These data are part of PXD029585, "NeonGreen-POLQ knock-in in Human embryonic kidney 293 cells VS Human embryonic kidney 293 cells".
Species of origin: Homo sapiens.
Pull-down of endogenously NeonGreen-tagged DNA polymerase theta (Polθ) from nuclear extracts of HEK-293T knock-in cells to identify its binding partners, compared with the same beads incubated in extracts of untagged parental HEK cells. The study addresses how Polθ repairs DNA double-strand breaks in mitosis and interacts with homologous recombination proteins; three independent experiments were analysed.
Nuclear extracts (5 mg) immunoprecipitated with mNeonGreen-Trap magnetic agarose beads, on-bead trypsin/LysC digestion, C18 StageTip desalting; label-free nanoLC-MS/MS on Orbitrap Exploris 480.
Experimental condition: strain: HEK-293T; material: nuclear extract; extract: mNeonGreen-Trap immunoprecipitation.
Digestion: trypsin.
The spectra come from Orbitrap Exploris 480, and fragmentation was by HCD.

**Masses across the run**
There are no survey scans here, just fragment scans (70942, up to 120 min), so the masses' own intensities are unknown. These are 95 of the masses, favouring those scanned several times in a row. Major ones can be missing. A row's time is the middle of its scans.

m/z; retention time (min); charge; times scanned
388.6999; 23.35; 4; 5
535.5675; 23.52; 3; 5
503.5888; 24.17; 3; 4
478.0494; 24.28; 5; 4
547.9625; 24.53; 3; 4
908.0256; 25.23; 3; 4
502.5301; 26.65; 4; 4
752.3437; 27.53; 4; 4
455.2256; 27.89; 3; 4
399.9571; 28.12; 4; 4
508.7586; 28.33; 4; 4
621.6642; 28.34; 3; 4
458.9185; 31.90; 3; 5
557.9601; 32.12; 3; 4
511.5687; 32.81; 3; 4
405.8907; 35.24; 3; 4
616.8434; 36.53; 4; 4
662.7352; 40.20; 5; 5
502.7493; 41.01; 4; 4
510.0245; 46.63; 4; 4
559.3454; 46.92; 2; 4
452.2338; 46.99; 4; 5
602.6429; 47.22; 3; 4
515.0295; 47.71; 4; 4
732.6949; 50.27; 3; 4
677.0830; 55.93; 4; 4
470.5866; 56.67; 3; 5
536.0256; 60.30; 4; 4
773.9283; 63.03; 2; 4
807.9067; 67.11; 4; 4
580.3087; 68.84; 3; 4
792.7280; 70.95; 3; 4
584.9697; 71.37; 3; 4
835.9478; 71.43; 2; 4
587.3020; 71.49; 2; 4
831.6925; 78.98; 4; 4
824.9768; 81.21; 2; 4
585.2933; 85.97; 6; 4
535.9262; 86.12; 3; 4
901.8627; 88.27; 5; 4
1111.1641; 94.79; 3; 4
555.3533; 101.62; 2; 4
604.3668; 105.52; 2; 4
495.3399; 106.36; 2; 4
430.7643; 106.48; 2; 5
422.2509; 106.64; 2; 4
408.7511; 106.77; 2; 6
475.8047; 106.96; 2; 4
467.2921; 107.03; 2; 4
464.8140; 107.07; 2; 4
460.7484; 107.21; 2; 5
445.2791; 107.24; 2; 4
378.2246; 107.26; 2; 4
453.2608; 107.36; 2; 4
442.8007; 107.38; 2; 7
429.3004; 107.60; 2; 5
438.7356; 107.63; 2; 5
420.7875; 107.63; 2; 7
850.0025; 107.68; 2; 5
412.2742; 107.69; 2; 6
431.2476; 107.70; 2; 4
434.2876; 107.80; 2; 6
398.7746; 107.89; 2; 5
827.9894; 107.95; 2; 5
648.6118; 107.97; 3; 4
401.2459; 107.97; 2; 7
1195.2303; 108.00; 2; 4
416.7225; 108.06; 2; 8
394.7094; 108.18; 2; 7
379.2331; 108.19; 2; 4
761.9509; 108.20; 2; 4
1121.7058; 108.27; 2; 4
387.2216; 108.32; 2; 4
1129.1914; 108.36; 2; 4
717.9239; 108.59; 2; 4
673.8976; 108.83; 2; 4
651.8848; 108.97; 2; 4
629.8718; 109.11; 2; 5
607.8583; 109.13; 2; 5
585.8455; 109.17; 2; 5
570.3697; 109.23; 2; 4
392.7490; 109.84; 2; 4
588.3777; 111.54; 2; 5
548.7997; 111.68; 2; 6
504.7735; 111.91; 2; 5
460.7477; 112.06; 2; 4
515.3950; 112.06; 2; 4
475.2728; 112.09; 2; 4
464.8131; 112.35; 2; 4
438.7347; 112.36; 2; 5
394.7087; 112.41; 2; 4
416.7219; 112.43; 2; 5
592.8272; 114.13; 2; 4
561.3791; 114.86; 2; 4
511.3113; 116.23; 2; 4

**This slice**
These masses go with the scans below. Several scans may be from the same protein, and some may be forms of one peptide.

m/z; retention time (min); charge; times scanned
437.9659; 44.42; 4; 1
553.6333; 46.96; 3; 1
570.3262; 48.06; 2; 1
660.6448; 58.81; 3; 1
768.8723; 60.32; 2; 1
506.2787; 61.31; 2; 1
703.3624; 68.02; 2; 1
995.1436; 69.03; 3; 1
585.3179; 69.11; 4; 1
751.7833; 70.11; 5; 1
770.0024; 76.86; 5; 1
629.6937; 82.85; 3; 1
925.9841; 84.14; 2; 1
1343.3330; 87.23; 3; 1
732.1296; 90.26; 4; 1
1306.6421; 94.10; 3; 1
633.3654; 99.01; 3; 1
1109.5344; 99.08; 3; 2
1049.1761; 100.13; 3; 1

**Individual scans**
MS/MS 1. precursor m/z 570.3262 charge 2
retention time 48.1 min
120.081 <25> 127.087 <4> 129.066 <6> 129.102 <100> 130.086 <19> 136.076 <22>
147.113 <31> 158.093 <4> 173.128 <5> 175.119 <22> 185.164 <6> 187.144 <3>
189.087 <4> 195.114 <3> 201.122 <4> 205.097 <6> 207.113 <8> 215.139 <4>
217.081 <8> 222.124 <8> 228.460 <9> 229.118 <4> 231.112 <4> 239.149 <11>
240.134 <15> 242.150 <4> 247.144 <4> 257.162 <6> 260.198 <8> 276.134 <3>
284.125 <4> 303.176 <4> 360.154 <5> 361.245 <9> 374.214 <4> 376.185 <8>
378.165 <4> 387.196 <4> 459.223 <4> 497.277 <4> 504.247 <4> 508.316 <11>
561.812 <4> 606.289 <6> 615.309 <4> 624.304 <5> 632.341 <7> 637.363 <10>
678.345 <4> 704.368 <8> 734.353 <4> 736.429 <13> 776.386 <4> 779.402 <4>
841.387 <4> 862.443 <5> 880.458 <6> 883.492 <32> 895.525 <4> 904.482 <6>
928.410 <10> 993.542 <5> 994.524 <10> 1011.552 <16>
Annotated peaks: y1 = 147.113, y2 = 260.198, y3 = 361.245, y4 = 508.316, y5 = 637.363, y6 = 736.429, y7 = 883.492, y8 = 1011.552, b2 = 257.162, b5 = 632.341, b6 = 779.402, b7 = 880.458, b8 = 993.542, b8(2+) = 497.277, y1-H2O = 129.102, y1-NH3 = 130.086, y8-NH3 = 994.524, b2-H2O = 239.149, b2-NH3 = 240.134, b5-NH3 = 615.309, b7-H2O = 862.443, precursor-NH3(2+) = 561.812, int(TI-CO) = 187.144, int(VE-CO) = 201.122, int(TI) = 215.139, int(VE) = 229.118, int(FV) = 247.144, int(QF) = 276.134, int(EFT-H2O) = 360.154, int(FVE) = 376.185, int(EFT) = 378.165, int(QFVE) = 504.247, Imm-F = 120.081
Peptide call: KQFVEFTIK - 0.99
Source protein: Integrator complex subunit 6-like (INTS6L, Q5JSJ4)

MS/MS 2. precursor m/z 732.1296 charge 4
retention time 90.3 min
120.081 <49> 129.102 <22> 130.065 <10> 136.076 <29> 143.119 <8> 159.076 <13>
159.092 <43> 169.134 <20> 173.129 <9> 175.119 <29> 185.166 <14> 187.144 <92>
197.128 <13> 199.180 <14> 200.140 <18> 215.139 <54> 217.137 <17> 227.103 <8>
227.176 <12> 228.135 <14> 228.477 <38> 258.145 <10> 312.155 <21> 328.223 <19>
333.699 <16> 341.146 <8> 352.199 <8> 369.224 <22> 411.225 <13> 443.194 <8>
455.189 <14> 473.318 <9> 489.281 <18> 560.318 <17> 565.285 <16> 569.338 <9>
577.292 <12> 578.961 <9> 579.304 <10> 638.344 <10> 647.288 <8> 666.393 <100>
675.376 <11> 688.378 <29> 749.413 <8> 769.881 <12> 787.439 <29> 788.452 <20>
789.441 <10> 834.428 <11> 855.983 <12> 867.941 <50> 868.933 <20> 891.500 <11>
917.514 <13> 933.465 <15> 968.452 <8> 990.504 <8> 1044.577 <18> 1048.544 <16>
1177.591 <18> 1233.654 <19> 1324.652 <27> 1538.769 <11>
Annotated peaks: y1 = 175.119, y3 = 369.224, y5 = 569.338, y6 = 666.393, y6(2+) = 333.699, y11 = 1233.654, b2 = 159.076, b3 = 258.145, b8 = 834.428, b10 = 1044.577, y3-NH3 = 352.199, y23-H2O(2+) = 1324.652, int(PDQ) = 341.146, int(PDQN) = 455.189, int(PVGHW) = 577.292, Imm-F = 120.081, Imm-W = 159.092
Peptide call: TGVPVGHWPIPESFWPDQNLPSLPPR picked at isotope +2 - 0.90
Source protein: Integrator complex subunit 6-like (INTS6L, Q5JSJ4)

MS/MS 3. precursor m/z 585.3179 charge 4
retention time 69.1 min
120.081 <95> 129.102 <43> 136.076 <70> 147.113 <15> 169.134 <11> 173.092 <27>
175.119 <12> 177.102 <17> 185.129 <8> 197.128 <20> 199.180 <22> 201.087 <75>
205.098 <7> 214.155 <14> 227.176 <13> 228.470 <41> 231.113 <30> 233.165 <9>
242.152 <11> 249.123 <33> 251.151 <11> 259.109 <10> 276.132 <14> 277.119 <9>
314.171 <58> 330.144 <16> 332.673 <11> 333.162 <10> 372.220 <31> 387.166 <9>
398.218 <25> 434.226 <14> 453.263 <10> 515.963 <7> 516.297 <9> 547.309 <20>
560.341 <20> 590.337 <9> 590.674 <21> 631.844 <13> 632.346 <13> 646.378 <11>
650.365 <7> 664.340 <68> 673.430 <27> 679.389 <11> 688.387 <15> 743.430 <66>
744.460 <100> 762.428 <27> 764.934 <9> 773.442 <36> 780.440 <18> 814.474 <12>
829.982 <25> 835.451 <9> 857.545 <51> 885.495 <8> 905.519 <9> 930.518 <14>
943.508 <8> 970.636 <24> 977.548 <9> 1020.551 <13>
Annotated peaks: y1 = 175.119, y5 = 664.340, y5(2+) = 332.673, y7 = 905.519, y7(2+) = 453.263, y8 = 1020.551, y10(2+) = 631.844, y11(2+) = 688.387, y13(2+) = 773.442, y13(3+) = 515.963, y14(2+) = 829.982, b2 = 277.119, y11-H2O(2+) = 679.389, y13-NH3(2+) = 764.934, y15-NH3(2+) = 885.495, b2-H2O = 259.109, b3-H2O = 330.144, b4-H2O = 387.166, a2 = 249.123, int(FAG) = 276.132, Imm-F = 120.081, Imm-Y = 136.076, y13(3+) M+1 = 516.297, y10(2+) M+1 = 632.346
Peptide call: EFAGFQIGLLNKDLKPQTYR - 0.90
Source protein: Integrator complex subunit 6-like (INTS6L, Q5JSJ4)

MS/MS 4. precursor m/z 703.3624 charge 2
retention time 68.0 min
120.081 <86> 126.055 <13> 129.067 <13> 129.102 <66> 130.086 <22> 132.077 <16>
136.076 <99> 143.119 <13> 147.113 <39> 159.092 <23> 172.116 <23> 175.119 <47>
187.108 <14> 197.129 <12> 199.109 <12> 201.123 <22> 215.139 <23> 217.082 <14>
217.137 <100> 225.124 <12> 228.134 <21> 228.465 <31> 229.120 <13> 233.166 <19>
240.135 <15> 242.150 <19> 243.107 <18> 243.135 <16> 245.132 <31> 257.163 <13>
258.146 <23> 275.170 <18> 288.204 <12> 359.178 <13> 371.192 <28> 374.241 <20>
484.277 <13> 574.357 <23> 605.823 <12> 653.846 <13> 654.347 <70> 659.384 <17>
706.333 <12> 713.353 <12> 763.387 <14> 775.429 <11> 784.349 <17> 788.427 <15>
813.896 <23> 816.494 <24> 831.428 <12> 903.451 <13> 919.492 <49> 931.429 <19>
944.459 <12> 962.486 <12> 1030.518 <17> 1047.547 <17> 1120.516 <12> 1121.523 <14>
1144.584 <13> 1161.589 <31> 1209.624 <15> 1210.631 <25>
Annotated peaks: y1 = 147.113, y2 = 275.170, y3 = 374.241, y5 = 574.357, y7 = 816.494, y8 = 919.492, y9 = 1047.547, y10 = 1161.589, b2 = 245.132, b3 = 359.178, y1-H2O = 129.102, y1-NH3 = 130.086, y2-H2O = 257.163, y2-NH3 = 258.146, y9-NH3 = 1030.518, y10-NH3 = 1144.584, a2 = 217.137
Peptide call: MLNQCLESLVQK - 0.99
Source protein: Integrator complex subunit 6-like (INTS6L, Q5JSJ4) (or a close relative)

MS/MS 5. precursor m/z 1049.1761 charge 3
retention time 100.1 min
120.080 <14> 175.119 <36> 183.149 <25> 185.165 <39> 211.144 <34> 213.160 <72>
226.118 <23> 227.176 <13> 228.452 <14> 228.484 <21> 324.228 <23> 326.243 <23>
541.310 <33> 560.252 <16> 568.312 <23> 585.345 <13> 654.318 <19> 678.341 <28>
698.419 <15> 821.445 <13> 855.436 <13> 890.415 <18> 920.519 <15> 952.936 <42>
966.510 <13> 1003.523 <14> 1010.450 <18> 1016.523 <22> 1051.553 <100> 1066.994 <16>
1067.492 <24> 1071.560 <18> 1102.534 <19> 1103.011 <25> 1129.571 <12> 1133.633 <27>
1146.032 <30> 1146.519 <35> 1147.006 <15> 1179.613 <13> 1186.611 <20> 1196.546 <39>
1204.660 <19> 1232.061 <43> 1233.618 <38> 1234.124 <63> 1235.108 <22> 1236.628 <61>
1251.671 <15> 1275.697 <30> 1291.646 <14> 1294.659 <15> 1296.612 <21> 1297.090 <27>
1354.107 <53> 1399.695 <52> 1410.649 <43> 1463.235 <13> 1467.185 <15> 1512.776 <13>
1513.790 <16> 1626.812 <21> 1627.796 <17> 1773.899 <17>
Annotated peaks: y1 = 175.119, y7 = 890.415, y16(2+) = 952.936, y17(2+) = 1010.450, y18(2+) = 1066.994, y20(2+) = 1146.032, y21(2+) = 1196.546, y22(2+) = 1232.061, y23(2+) = 1296.612, y24(2+) = 1354.107, y25(2+) = 1410.649, y26(2+) = 1467.185, b2 = 213.160, b3 = 326.243, a2 = 185.165, y18(2+) M+1 = 1067.492
Peptide call: VLILDEATSALDVQCEQALQDWNSRGDR - 0.90
Source protein: Antigen peptide transporter 2 (TAP2, Q03519)

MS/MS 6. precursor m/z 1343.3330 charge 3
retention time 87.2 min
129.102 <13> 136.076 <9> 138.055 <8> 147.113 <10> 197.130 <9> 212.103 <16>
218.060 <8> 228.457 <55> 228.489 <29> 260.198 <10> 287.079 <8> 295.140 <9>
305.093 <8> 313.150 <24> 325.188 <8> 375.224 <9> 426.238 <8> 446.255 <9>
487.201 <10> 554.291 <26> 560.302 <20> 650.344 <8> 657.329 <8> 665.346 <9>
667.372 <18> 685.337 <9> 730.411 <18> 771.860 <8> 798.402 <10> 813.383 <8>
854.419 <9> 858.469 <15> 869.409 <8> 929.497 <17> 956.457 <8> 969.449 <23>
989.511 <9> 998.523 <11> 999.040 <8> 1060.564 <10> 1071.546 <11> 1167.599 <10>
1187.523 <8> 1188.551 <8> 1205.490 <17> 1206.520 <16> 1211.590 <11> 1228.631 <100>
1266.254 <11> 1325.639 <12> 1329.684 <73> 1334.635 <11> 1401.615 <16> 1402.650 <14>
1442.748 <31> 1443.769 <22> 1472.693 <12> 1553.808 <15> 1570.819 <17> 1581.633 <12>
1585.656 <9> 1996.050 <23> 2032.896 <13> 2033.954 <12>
Annotated peaks: y1 = 147.113, y2 = 260.198, y3 = 375.224, y4 = 446.255, y5 = 560.302, y7 = 730.411, y8 = 858.469, y9 = 929.497, y10 = 1060.564, y12 = 1228.631, y13 = 1329.684, y13(2+) = 665.346, y14 = 1442.748, y15 = 1570.819, y19 = 1996.050, y19(2+) = 998.523, b2 = 218.060, b3 = 305.093, b11 = 1205.490, b13 = 1401.615, b14 = 1472.693, b20 = 2032.896, y1-H2O = 129.102, y12-NH3 = 1211.590, y15-NH3 = 1553.808, y19-H2O(2+) = 989.511, b3-H2O = 287.079, b5-H2O = 487.201, b11-H2O = 1187.523, int(PV) = 197.130, int(PN) = 212.103, int(PNT-H2O) = 295.140, int(PNT) = 313.150, int(PNTLQ) = 554.291, int(PNTLQI) = 667.372
Peptide call: NCSLSVDDQKDPVASTLGAMPNTLQITPAMAQGINADIK - 0.99
Source protein: Integrator complex subunit 6-like (INTS6L, Q5JSJ4)

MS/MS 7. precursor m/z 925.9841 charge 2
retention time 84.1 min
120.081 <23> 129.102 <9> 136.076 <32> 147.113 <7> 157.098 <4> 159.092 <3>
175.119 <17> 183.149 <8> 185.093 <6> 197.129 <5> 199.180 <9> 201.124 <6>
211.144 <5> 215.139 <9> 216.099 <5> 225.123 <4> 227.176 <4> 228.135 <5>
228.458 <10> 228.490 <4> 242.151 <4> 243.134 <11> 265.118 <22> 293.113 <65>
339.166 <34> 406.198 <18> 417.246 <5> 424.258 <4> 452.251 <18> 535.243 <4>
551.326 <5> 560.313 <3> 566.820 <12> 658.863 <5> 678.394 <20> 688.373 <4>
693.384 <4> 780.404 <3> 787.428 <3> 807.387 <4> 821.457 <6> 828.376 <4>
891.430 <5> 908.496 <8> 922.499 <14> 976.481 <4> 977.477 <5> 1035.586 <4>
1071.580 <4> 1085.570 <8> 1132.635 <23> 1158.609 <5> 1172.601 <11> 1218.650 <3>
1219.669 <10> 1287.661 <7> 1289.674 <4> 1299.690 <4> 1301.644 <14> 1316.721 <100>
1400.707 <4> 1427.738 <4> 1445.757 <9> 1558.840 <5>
Annotated peaks: y1 = 175.119, y3 = 417.246, y6 = 821.457, y7 = 922.499, y8 = 1035.586, y9 = 1132.635, y9(2+) = 566.820, y10 = 1219.669, y11 = 1316.721, y11(2+) = 658.863, y12 = 1445.757, y13 = 1558.840, b2 = 293.113, b3 = 406.198, b4 = 535.243, y11-NH3 = 1299.690, y12-H2O = 1427.738, a2 = 265.118, int(PS-CO) = 157.098, int(PL-CO) = 183.149, int(PS) = 185.093, int(LT-H2O) = 197.129, int(IL-CO) = 199.180, int(PL) = 211.144, int(LT) = 215.139, int(EL-H2O) = 225.123, int(IL) = 227.176, int(EL) = 243.134, Imm-Y = 136.076
Peptide call: YELEPSPLTQYILER - 0.99
Source protein: Integrator complex subunit 6-like (INTS6L, Q5JSJ4)

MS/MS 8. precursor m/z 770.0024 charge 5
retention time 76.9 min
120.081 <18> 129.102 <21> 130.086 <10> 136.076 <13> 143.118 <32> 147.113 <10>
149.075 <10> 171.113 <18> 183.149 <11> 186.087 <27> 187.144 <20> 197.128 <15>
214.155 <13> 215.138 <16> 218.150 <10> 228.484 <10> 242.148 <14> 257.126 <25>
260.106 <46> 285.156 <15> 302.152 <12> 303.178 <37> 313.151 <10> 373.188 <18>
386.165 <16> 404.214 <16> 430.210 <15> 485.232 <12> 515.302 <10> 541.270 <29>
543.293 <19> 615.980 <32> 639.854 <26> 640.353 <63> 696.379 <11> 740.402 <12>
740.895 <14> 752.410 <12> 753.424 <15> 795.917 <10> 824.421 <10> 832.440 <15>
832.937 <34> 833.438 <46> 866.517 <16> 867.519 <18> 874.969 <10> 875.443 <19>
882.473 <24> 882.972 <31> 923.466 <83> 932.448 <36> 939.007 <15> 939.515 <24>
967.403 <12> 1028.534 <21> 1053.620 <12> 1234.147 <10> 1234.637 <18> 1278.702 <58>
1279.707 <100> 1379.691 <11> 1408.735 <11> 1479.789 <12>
Annotated peaks: y2 = 303.178, y15(2+) = 923.466, y15(3+) = 615.980, y17(2+) = 1028.534, y21(2+) = 1234.147, b2 = 215.138, b2-H2O = 197.128, b8-H2O = 740.402, a2 = 187.144, Imm-F = 120.081
Peptide call: LTSTAGVQEELHLPLNSPLPGSELTKEPFRWDQR - 0.60 or something unlisted - 0.40
Source protein: Integrator complex subunit 6-like (INTS6L, Q5JSJ4), if the peptide is right
Probably mixed in: GIMQLVGQAEPESVLLVHGEAK [z=3] - y1 = 147.113, b2 = 171.113, y2 = 218.150, b3 = 302.152, y4 = 404.214, b4 = 430.210, y5 = 541.270, b5 = 543.293, y7 = 753.424, y12 = 1278.702

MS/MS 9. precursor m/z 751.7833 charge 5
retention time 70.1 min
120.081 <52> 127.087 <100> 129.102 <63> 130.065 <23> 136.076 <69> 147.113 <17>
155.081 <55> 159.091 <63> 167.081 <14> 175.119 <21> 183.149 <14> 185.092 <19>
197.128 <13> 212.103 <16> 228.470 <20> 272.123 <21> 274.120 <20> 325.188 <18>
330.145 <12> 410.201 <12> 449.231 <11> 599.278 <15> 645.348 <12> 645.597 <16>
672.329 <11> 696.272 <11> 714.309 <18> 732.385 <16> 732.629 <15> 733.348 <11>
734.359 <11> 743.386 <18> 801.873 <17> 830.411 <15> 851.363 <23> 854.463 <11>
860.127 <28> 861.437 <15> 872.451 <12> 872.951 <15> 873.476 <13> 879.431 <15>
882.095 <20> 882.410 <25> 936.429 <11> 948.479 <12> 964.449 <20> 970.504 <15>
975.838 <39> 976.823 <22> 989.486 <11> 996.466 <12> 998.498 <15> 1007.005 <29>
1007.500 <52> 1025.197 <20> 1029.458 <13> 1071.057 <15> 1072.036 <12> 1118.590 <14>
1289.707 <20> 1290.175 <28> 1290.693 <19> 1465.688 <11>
Annotated peaks: y1 = 147.113, y5 = 599.278, y6 = 714.309, y7 = 851.363, y8 = 964.449, y13 = 1465.688, y13(2+) = 733.348, y14(2+) = 801.873, y18(2+) = 1007.005, y19(2+) = 1071.057, y23(3+) = 860.127, y26(3+) = 975.838, b2 = 155.081, b5 = 410.201, y1-H2O = 129.102, y18-NH3(2+) = 998.498, y20-H2O(2+) = 1118.590, b10-H2O = 996.466, a2 = 127.087, int(PS-H2O) = 167.081, int(PS) = 185.092, int(PN) = 212.103, int(SW) = 274.120, int(PNL) = 325.188, Imm-F = 120.081, Imm-Y = 136.076, Imm-W = 159.091, y18(2+) M+1 = 1007.500
Peptide call: GPPSASWFPSYPNLIKPTLVHTDATIIHDGHEEK - 0.90
Source protein: Integrator complex subunit 6-like (INTS6L, Q5JSJ4)

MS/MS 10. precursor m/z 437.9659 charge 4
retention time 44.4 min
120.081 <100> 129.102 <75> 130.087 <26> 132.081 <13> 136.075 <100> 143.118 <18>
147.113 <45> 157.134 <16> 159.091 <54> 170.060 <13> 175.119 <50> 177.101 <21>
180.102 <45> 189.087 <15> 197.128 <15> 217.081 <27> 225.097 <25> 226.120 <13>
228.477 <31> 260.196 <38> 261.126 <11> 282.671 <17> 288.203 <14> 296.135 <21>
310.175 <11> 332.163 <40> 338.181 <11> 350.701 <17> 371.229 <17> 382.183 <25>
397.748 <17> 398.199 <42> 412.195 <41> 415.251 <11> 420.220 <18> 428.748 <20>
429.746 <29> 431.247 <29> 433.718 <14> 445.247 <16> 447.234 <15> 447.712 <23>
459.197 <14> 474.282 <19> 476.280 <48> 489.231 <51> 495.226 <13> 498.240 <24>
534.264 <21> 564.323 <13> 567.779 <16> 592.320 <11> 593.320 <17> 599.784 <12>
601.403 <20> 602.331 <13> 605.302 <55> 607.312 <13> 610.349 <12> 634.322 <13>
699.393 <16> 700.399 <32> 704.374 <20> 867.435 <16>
Annotated peaks: y1 = 147.113, y2 = 260.196, y5 = 607.312, b7(2+) = 412.195, b8(2+) = 447.712, b9(2+) = 498.240, y1-H2O = 129.102, y1-NH3 = 130.087, y3-H2O = 371.229, b9-H2O(2+) = 489.231, Imm-F = 120.081, Imm-W = 159.091
Peptide call: AGWKENHATFMSELK - 0.99
Source protein: Integrator complex subunit 6-like (INTS6L, Q5JSJ4)

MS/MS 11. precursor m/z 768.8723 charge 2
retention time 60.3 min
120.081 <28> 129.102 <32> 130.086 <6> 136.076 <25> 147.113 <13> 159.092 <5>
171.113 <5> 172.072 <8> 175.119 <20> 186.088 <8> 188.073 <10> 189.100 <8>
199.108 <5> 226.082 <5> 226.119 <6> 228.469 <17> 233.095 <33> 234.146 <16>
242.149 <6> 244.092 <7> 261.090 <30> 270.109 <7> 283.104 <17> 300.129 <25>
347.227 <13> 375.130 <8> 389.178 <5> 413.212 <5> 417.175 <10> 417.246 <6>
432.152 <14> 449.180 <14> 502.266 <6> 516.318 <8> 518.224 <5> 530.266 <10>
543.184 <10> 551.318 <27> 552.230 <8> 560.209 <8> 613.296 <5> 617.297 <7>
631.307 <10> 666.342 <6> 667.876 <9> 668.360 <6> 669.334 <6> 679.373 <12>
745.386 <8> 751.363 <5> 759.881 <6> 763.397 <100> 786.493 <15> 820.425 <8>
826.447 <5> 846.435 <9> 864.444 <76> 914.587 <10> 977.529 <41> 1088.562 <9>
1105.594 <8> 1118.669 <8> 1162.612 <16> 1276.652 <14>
Annotated peaks: y1 = 147.113, y2 = 234.146, y3 = 347.227, y5 = 551.318, y6 = 666.342, y7 = 763.397, y8 = 864.444, y9 = 977.529, y10 = 1105.594, y11 = 1162.612, y12 = 1276.652, b2 = 261.090, b3 = 375.130, b4 = 432.152, b5 = 560.209, y1-H2O = 129.102, y1-NH3 = 130.086, y7-H2O = 745.386, y8-H2O = 846.435, y10-NH3 = 1088.562, b5-NH3 = 543.184, a2 = 233.095, int(TP-CO) = 171.113, int(NG) = 172.072, int(GQ) = 186.088, int(TP) = 199.108, int(EN-H2O) = 226.082, int(QI) = 242.149, int(EN) = 244.092, int(PDG) = 270.109, int(NGQ) = 300.129, int(NGQI) = 413.212, int(PDGF) = 417.175, Imm-F = 120.081
Peptide call: MENGQITPDGFLSK - 0.99
Source protein: Integrator complex subunit 6-like (INTS6L, Q5JSJ4)

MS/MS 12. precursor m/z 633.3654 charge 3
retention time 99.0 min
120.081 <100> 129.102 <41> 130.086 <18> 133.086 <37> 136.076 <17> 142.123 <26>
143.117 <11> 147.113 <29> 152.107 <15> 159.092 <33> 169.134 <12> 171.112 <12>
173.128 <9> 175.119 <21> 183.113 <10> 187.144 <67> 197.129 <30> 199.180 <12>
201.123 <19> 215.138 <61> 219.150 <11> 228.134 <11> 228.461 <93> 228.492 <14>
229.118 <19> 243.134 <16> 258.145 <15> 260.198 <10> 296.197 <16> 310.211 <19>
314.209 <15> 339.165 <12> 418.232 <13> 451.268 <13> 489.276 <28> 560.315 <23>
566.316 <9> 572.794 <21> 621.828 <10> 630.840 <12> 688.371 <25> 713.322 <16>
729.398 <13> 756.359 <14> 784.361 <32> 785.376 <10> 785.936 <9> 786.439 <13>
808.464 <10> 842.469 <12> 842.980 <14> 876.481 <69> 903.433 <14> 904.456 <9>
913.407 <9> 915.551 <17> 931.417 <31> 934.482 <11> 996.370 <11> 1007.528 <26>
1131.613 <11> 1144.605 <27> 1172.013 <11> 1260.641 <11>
Annotated peaks: y1 = 147.113, y4 = 418.232, y8 = 876.481, y9 = 1007.528, y10(2+) = 572.794, y13(2+) = 729.398, y14(2+) = 785.936, y15(2+) = 842.469, b2 = 215.138, y1-H2O = 129.102, y1-NH3 = 130.086, y2-H2O = 258.145, b2-H2O = 197.129, b3-H2O = 310.211, a2 = 187.144, int(LLS-H2O) = 296.197, int(LLS) = 314.209, int(SLLH) = 451.268, Imm-F = 120.081, y14(2+) M+1 = 786.439
Peptide call: LTLLSLLHMPFTIAAEK - 0.99
Source protein: Antigen peptide transporter 2 (TAP2, Q03519)

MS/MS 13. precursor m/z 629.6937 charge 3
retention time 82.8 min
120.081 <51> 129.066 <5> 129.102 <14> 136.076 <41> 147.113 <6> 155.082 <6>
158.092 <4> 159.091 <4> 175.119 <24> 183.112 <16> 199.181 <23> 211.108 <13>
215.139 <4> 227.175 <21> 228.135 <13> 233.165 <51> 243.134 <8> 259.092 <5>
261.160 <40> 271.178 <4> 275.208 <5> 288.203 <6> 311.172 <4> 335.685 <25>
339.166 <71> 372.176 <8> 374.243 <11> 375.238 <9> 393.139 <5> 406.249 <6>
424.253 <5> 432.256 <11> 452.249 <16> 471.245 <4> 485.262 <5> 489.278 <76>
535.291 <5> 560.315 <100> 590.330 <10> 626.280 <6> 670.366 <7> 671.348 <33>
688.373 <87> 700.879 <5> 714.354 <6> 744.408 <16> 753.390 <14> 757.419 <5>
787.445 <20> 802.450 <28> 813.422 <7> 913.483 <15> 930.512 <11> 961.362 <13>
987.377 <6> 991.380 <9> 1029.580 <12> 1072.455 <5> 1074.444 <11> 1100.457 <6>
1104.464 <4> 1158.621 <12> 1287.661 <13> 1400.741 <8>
Annotated peaks: y1 = 147.113, y2 = 275.208, y3 = 406.249, y4 = 535.291, y7 = 802.450, y8 = 930.512, y9 = 1029.580, y10 = 1158.621, y11 = 1287.661, y12 = 1400.741, y12(2+) = 700.879, y13(2+) = 757.419, b2 = 261.160, b3 = 374.243, y1-H2O = 129.102, y8-NH3 = 913.483, a2 = 233.165, int(LEE) = 372.176, int(LEEV) = 471.245, int(LLEE) = 485.262, Imm-F = 120.081
Peptide call: IFILLEEVQGPLEMKK - 0.99
Source protein: Integrator complex subunit 6-like (INTS6L, Q5JSJ4)

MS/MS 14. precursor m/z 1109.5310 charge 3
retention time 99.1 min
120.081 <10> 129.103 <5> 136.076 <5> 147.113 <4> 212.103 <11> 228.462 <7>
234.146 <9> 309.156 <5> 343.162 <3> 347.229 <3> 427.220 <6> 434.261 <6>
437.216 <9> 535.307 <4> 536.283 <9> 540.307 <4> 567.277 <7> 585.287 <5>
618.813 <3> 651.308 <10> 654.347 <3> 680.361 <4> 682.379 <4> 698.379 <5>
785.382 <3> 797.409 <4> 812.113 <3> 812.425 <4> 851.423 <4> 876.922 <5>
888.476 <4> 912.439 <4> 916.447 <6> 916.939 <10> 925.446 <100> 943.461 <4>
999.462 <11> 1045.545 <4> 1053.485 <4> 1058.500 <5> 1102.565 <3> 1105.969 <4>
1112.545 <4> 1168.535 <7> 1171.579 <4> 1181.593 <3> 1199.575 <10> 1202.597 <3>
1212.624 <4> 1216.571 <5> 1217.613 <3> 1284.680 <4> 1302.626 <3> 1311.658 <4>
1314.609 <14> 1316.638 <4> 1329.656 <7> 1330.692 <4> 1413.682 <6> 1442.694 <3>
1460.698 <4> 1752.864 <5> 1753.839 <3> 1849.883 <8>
Annotated peaks: y1 = 147.113, y2 = 234.146, y3 = 347.229, y4 = 434.261, y5 = 535.307, y6 = 682.379, y7 = 797.409, y8 = 912.439, y9 = 999.462, y10 = 1112.545, y11 = 1199.575, y12 = 1314.609, y13 = 1413.682, y16(2+) = 876.922, y17 = 1849.883, y17(2+) = 925.446, b4 = 343.162, b6 = 585.287, b7 = 698.379, b8 = 812.425, b9 = 943.461, b12 = 1216.571, b13 = 1329.656, y1-H2O = 129.103, y17-H2O(2+) = 916.447, y17-NH3(2+) = 916.939, b6-H2O = 567.277, b7-H2O = 680.361, int(PN) = 212.103, int(PPN) = 309.156, int(PSEL) = 427.220, int(PPNQ) = 437.216, int(PPNQV) = 536.283, int(PSELI) = 540.307, int(PPNQVD) = 651.308, int(PSELIN) = 654.347, Imm-F = 120.081
Peptide call: SAPSELINMTGDLM(ox)PPNQVDSLSDDFTSLSK picked at isotope +1 - 0.90
Source protein: Integrator complex subunit 6-like (INTS6L, Q5JSJ4)

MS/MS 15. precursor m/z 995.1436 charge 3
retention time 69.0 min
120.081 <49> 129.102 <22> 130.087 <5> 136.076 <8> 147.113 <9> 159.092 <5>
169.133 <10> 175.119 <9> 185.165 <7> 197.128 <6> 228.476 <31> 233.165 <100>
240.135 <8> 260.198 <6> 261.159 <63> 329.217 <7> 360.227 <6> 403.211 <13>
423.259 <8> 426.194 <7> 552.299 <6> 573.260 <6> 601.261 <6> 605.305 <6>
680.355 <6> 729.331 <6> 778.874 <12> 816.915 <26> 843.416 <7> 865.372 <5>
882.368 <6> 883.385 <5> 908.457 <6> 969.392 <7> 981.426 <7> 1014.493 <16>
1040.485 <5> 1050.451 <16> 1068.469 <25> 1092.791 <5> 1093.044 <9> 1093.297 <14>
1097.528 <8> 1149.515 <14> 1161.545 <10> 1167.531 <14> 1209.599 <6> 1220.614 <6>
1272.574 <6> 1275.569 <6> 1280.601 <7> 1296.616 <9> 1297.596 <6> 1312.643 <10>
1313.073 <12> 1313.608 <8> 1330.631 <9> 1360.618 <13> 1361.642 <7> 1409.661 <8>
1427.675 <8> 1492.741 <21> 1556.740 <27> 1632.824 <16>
Annotated peaks: y1 = 147.113, y2 = 260.198, y3 = 423.259, y4 = 552.299, y5 = 680.355, y6 = 843.416, y8 = 1014.493, y11 = 1360.618, y13 = 1556.740, y13(2+) = 778.874, b2 = 261.159, b3 = 360.227, b13 = 1427.675, y1-H2O = 129.102, y1-NH3 = 130.087, y9-CH4SO = 1097.528, y11-CH4SO = 1296.616, y13-CH4SO = 1492.741, y22-NH3(2+) = 1275.569, b13-H2O = 1409.661, a2 = 233.165, int(VP-CO) = 169.133, int(VP) = 197.128, Imm-F = 120.081, Imm-Y = 136.076
Peptide call: FIVGQDEDSLHSVPVAQM(ox)GNYQEYLK - 0.90
Source protein: Integrator complex subunit 6-like (INTS6L, Q5JSJ4)

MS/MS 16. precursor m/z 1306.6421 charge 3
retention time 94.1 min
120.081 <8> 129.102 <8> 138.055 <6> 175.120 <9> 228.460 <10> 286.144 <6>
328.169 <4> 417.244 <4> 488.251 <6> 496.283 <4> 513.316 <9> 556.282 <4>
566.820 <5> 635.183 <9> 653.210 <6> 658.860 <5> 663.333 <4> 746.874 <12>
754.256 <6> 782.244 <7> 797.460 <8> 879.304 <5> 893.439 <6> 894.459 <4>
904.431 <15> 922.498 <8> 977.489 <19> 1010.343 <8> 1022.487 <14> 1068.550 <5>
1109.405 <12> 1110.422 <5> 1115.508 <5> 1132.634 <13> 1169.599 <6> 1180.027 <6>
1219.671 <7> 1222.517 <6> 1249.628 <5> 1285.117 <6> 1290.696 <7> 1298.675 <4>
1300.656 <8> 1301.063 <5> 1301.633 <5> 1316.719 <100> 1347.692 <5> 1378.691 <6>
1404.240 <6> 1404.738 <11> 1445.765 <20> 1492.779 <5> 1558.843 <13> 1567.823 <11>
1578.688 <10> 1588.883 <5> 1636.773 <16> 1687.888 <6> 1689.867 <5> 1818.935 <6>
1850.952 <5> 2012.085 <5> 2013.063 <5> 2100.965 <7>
Compared with scan 7, this peptide measures about 2066.95 Da heavier. Shared peaks include scan 7's y7, y9, y9(2+), y10, y11, y11(2+), y12 and y13.
Annotated peaks: y1 = 175.120, y3 = 417.244, y7 = 922.498, y9 = 1132.634, y9(2+) = 566.820, y10 = 1219.671, y11 = 1316.719, y11(2+) = 658.860, y12 = 1445.765, y13 = 1558.843, y14 = 1687.888, y15 = 1850.952, y19(2+) = 1169.599, y22(2+) = 1347.692, y23(2+) = 1404.240, y26(2+) = 1567.823, int(PMV) = 328.169, int(PFDK) = 488.251, int(PMVID) = 556.282, Imm-F = 120.081, y23(2+) M+1 = 1404.738
Peptide call: FSCVDCEPMVIDKLPFDKYELEPSPLTQYILER - 0.90
Source protein: Integrator complex subunit 6-like (INTS6L, Q5JSJ4)

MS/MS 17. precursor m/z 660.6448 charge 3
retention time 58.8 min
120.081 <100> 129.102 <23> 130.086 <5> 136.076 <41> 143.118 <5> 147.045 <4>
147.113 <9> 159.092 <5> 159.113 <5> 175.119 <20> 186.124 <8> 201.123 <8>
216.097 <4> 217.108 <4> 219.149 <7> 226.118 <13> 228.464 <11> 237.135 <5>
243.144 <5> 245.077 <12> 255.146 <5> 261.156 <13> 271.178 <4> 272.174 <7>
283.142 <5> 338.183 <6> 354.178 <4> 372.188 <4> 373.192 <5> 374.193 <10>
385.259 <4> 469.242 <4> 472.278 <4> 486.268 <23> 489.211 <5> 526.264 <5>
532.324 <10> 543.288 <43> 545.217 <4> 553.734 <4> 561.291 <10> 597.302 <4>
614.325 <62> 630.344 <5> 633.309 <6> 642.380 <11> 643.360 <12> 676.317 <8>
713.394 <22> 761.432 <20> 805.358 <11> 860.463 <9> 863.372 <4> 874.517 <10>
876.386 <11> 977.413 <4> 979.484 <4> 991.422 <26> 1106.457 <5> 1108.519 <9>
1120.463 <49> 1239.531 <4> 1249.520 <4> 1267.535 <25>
Annotated peaks: y1 = 147.113, y2 = 261.156, y4 = 486.268, y5 = 543.288, y6 = 614.325, y7 = 713.394, y8 = 860.463, b2 = 186.124, b5 = 561.291, b6 = 676.317, b7 = 805.358, b9 = 991.422, b10 = 1120.463, b11 = 1267.535, y1-H2O = 129.102, y1-NH3 = 130.086, y2-H2O = 243.144, y3-NH3 = 372.188, y4-NH3 = 469.242, y5-NH3 = 526.264, y6-NH3 = 597.302, b11-H2O = 1249.520, a11 = 1239.531, int(PQ) = 226.118, int(DE) = 245.077, int(GPQ) = 283.142, int(AGPQ) = 354.178, Imm-F = 120.081
Peptide call: KGMMIDEADEFVAGPQNK - 0.99
Source protein: Integrator complex subunit 6-like (INTS6L, Q5JSJ4) (or a close relative)
Probably mixed in: VHHPDYNNELTQFLPR [z=3] - y1 = 175.119, b2 = 237.135, y2 = 272.174, b3 = 374.193, y4 = 532.324, y6 = 761.432, y7 = 874.517

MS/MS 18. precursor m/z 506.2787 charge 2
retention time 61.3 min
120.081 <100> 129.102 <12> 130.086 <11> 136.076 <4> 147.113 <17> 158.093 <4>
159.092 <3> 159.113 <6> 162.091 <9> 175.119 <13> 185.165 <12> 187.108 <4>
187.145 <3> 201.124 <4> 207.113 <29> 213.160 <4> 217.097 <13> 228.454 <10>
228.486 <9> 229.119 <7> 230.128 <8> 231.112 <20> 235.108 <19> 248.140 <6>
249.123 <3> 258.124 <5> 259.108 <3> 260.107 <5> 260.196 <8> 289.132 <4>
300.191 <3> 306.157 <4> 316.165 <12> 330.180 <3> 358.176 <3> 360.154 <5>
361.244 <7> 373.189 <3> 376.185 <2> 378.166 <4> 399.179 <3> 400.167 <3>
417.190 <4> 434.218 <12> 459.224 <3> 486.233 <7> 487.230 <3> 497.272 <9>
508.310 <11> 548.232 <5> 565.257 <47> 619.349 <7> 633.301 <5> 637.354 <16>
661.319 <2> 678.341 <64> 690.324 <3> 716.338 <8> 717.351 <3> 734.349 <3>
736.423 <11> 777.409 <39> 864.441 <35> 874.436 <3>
Compared with scan 1, this peptide measures about 128.09 Da lighter. Recurring here: that scan's y1, y2, y3, y4, y5 and y6.
Annotated peaks: y1 = 147.113, y2 = 260.196, y3 = 361.244, y4 = 508.310, y5 = 637.354, y6 = 736.423, y1-H2O = 129.102, y1-NH3 = 130.086, y5-H2O = 619.349, b2-H2O = 258.124, b2-NH3 = 259.108, b3-NH3 = 358.176, b4-H2O = 486.233, b5-H2O = 633.301, b6-H2O = 734.349, a2 = 248.140, precursor-H2O(2+) = 497.272, int(EFT-H2O) = 360.154, int(FVE) = 376.185, int(EFT) = 378.166, Imm-F = 120.081
Peptide call: QFVEFTIK - 0.99
Source protein: Integrator complex subunit 6-like (INTS6L, Q5JSJ4) (or a close relative)
Probably mixed in: FSVLMQMR [z=2] - y1 = 175.119, b2 = 235.108, y2 = 306.157, y3 = 434.218, y4 = 565.257, y5 = 678.341, y6 = 777.409, y7 = 864.441

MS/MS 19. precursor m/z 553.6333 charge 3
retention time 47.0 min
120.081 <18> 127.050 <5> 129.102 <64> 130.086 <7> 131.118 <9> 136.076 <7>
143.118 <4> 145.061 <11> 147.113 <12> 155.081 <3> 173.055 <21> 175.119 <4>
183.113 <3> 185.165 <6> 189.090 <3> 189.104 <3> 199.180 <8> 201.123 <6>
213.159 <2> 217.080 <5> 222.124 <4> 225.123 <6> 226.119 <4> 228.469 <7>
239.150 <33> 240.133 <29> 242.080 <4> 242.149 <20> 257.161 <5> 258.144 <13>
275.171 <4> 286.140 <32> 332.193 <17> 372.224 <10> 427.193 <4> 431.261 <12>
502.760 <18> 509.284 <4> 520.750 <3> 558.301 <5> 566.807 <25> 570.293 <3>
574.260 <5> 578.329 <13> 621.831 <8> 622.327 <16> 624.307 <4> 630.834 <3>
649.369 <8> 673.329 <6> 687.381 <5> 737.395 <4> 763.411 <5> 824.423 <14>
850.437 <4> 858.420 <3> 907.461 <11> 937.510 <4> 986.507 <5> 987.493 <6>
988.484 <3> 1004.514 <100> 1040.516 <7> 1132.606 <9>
Annotated peaks: y1 = 147.113, y3 = 275.171, y4 = 332.193, y5 = 431.261, y6 = 578.329, y7 = 649.369, y8 = 763.411, y9 = 850.437, y10 = 907.461, y11 = 1004.514, y11(2+) = 502.760, y12 = 1132.606, y12(2+) = 566.807, y13(2+) = 630.834, y14(2+) = 687.381, b2 = 173.055, b3 = 286.140, y1-H2O = 129.102, y1-NH3 = 130.086, y2-NH3 = 201.123, y3-H2O = 257.161, y11-H2O = 986.507, y11-NH3 = 987.493, y12-NH3(2+) = 558.301, y13-H2O(2+) = 621.831, y13-NH3(2+) = 622.327, a2 = 145.061, a3 = 258.144, int(PG) = 155.081, int(IQ) = 242.149, int(PGSNA) = 427.193, int(PGSNAF) = 574.260, Imm-F = 120.081
Peptide call: DGLIQKPGSNAFVGGAK - 0.99
Source protein: Integrator complex subunit 6-like (INTS6L, Q5JSJ4)
Probably mixed in: DGSEEVCLSIDHPQK [z=3] - y3 = 372.224, y4 = 509.284, y5 = 624.307, y6 = 737.395, y7 = 824.423, y8 = 937.510, y9 = 1040.516

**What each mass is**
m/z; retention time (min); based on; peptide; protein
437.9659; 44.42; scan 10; AGWKENHATFMSELK; INTS6L
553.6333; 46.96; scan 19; DGLIQKPGSNAFVGGAK; INTS6L
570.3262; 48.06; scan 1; KQFVEFTIK; INTS6L
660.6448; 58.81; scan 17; KGMMIDEADEFVAGPQNK; INTS6L (or a close relative)
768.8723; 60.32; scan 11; MENGQITPDGFLSK; INTS6L
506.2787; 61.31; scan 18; QFVEFTIK; INTS6L (or a close relative)
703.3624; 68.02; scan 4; MLNQCLESLVQK; INTS6L (or a close relative)
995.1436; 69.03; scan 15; FIVGQDEDSLHSVPVAQM(ox)GNYQEYLK; INTS6L
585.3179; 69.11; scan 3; EFAGFQIGLLNKDLKPQTYR; INTS6L
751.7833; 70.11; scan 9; GPPSASWFPSYPNLIKPTLVHTDATIIHDGHEEK; INTS6L
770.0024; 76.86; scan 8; LTSTAGVQEELHLPLNSPLPGSELTKEPFRWDQR (uncertain); INTS6L, if the peptide is right
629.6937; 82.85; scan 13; IFILLEEVQGPLEMKK; INTS6L
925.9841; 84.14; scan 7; YELEPSPLTQYILER; INTS6L
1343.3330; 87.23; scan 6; NCSLSVDDQKDPVASTLGAMPNTLQITPAMAQGINADIK; INTS6L
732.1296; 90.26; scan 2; TGVPVGHWPIPESFWPDQNLPSLPPR picked at isotope +2; INTS6L
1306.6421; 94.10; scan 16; FSCVDCEPMVIDKLPFDKYELEPSPLTQYILER; INTS6L
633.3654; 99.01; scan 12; LTLLSLLHMPFTIAAEK; TAP2
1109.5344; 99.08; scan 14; SAPSELINMTGDLM(ox)PPNQVDSLSDDFTSLSK picked at isotope +1; INTS6L
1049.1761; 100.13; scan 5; VLILDEATSALDVQCEQALQDWNSRGDR; TAP2

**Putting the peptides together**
- Scans 1, 2, 3, 4, 6, 7, 9, 10, 11, 13, 14, 15, 16, 17, 18 and 19: 16 peptides of Integrator complex subunit 6-like (INTS6L, Q5JSJ4). These scans cover residues 64-78, 215-226, 280-305, 313-345, 491-510, 537-562, 591-608, 648-782 and 799-822 of its 861 residues. 3 of the peptides could also come from a close relative. Scan 8 may belong here too.
- Scans 5 and 12: 2 peptides of Antigen peptide transporter 2 (TAP2, Q03519). These scans cover residues 292-308 and 627-654 of its 686 residues.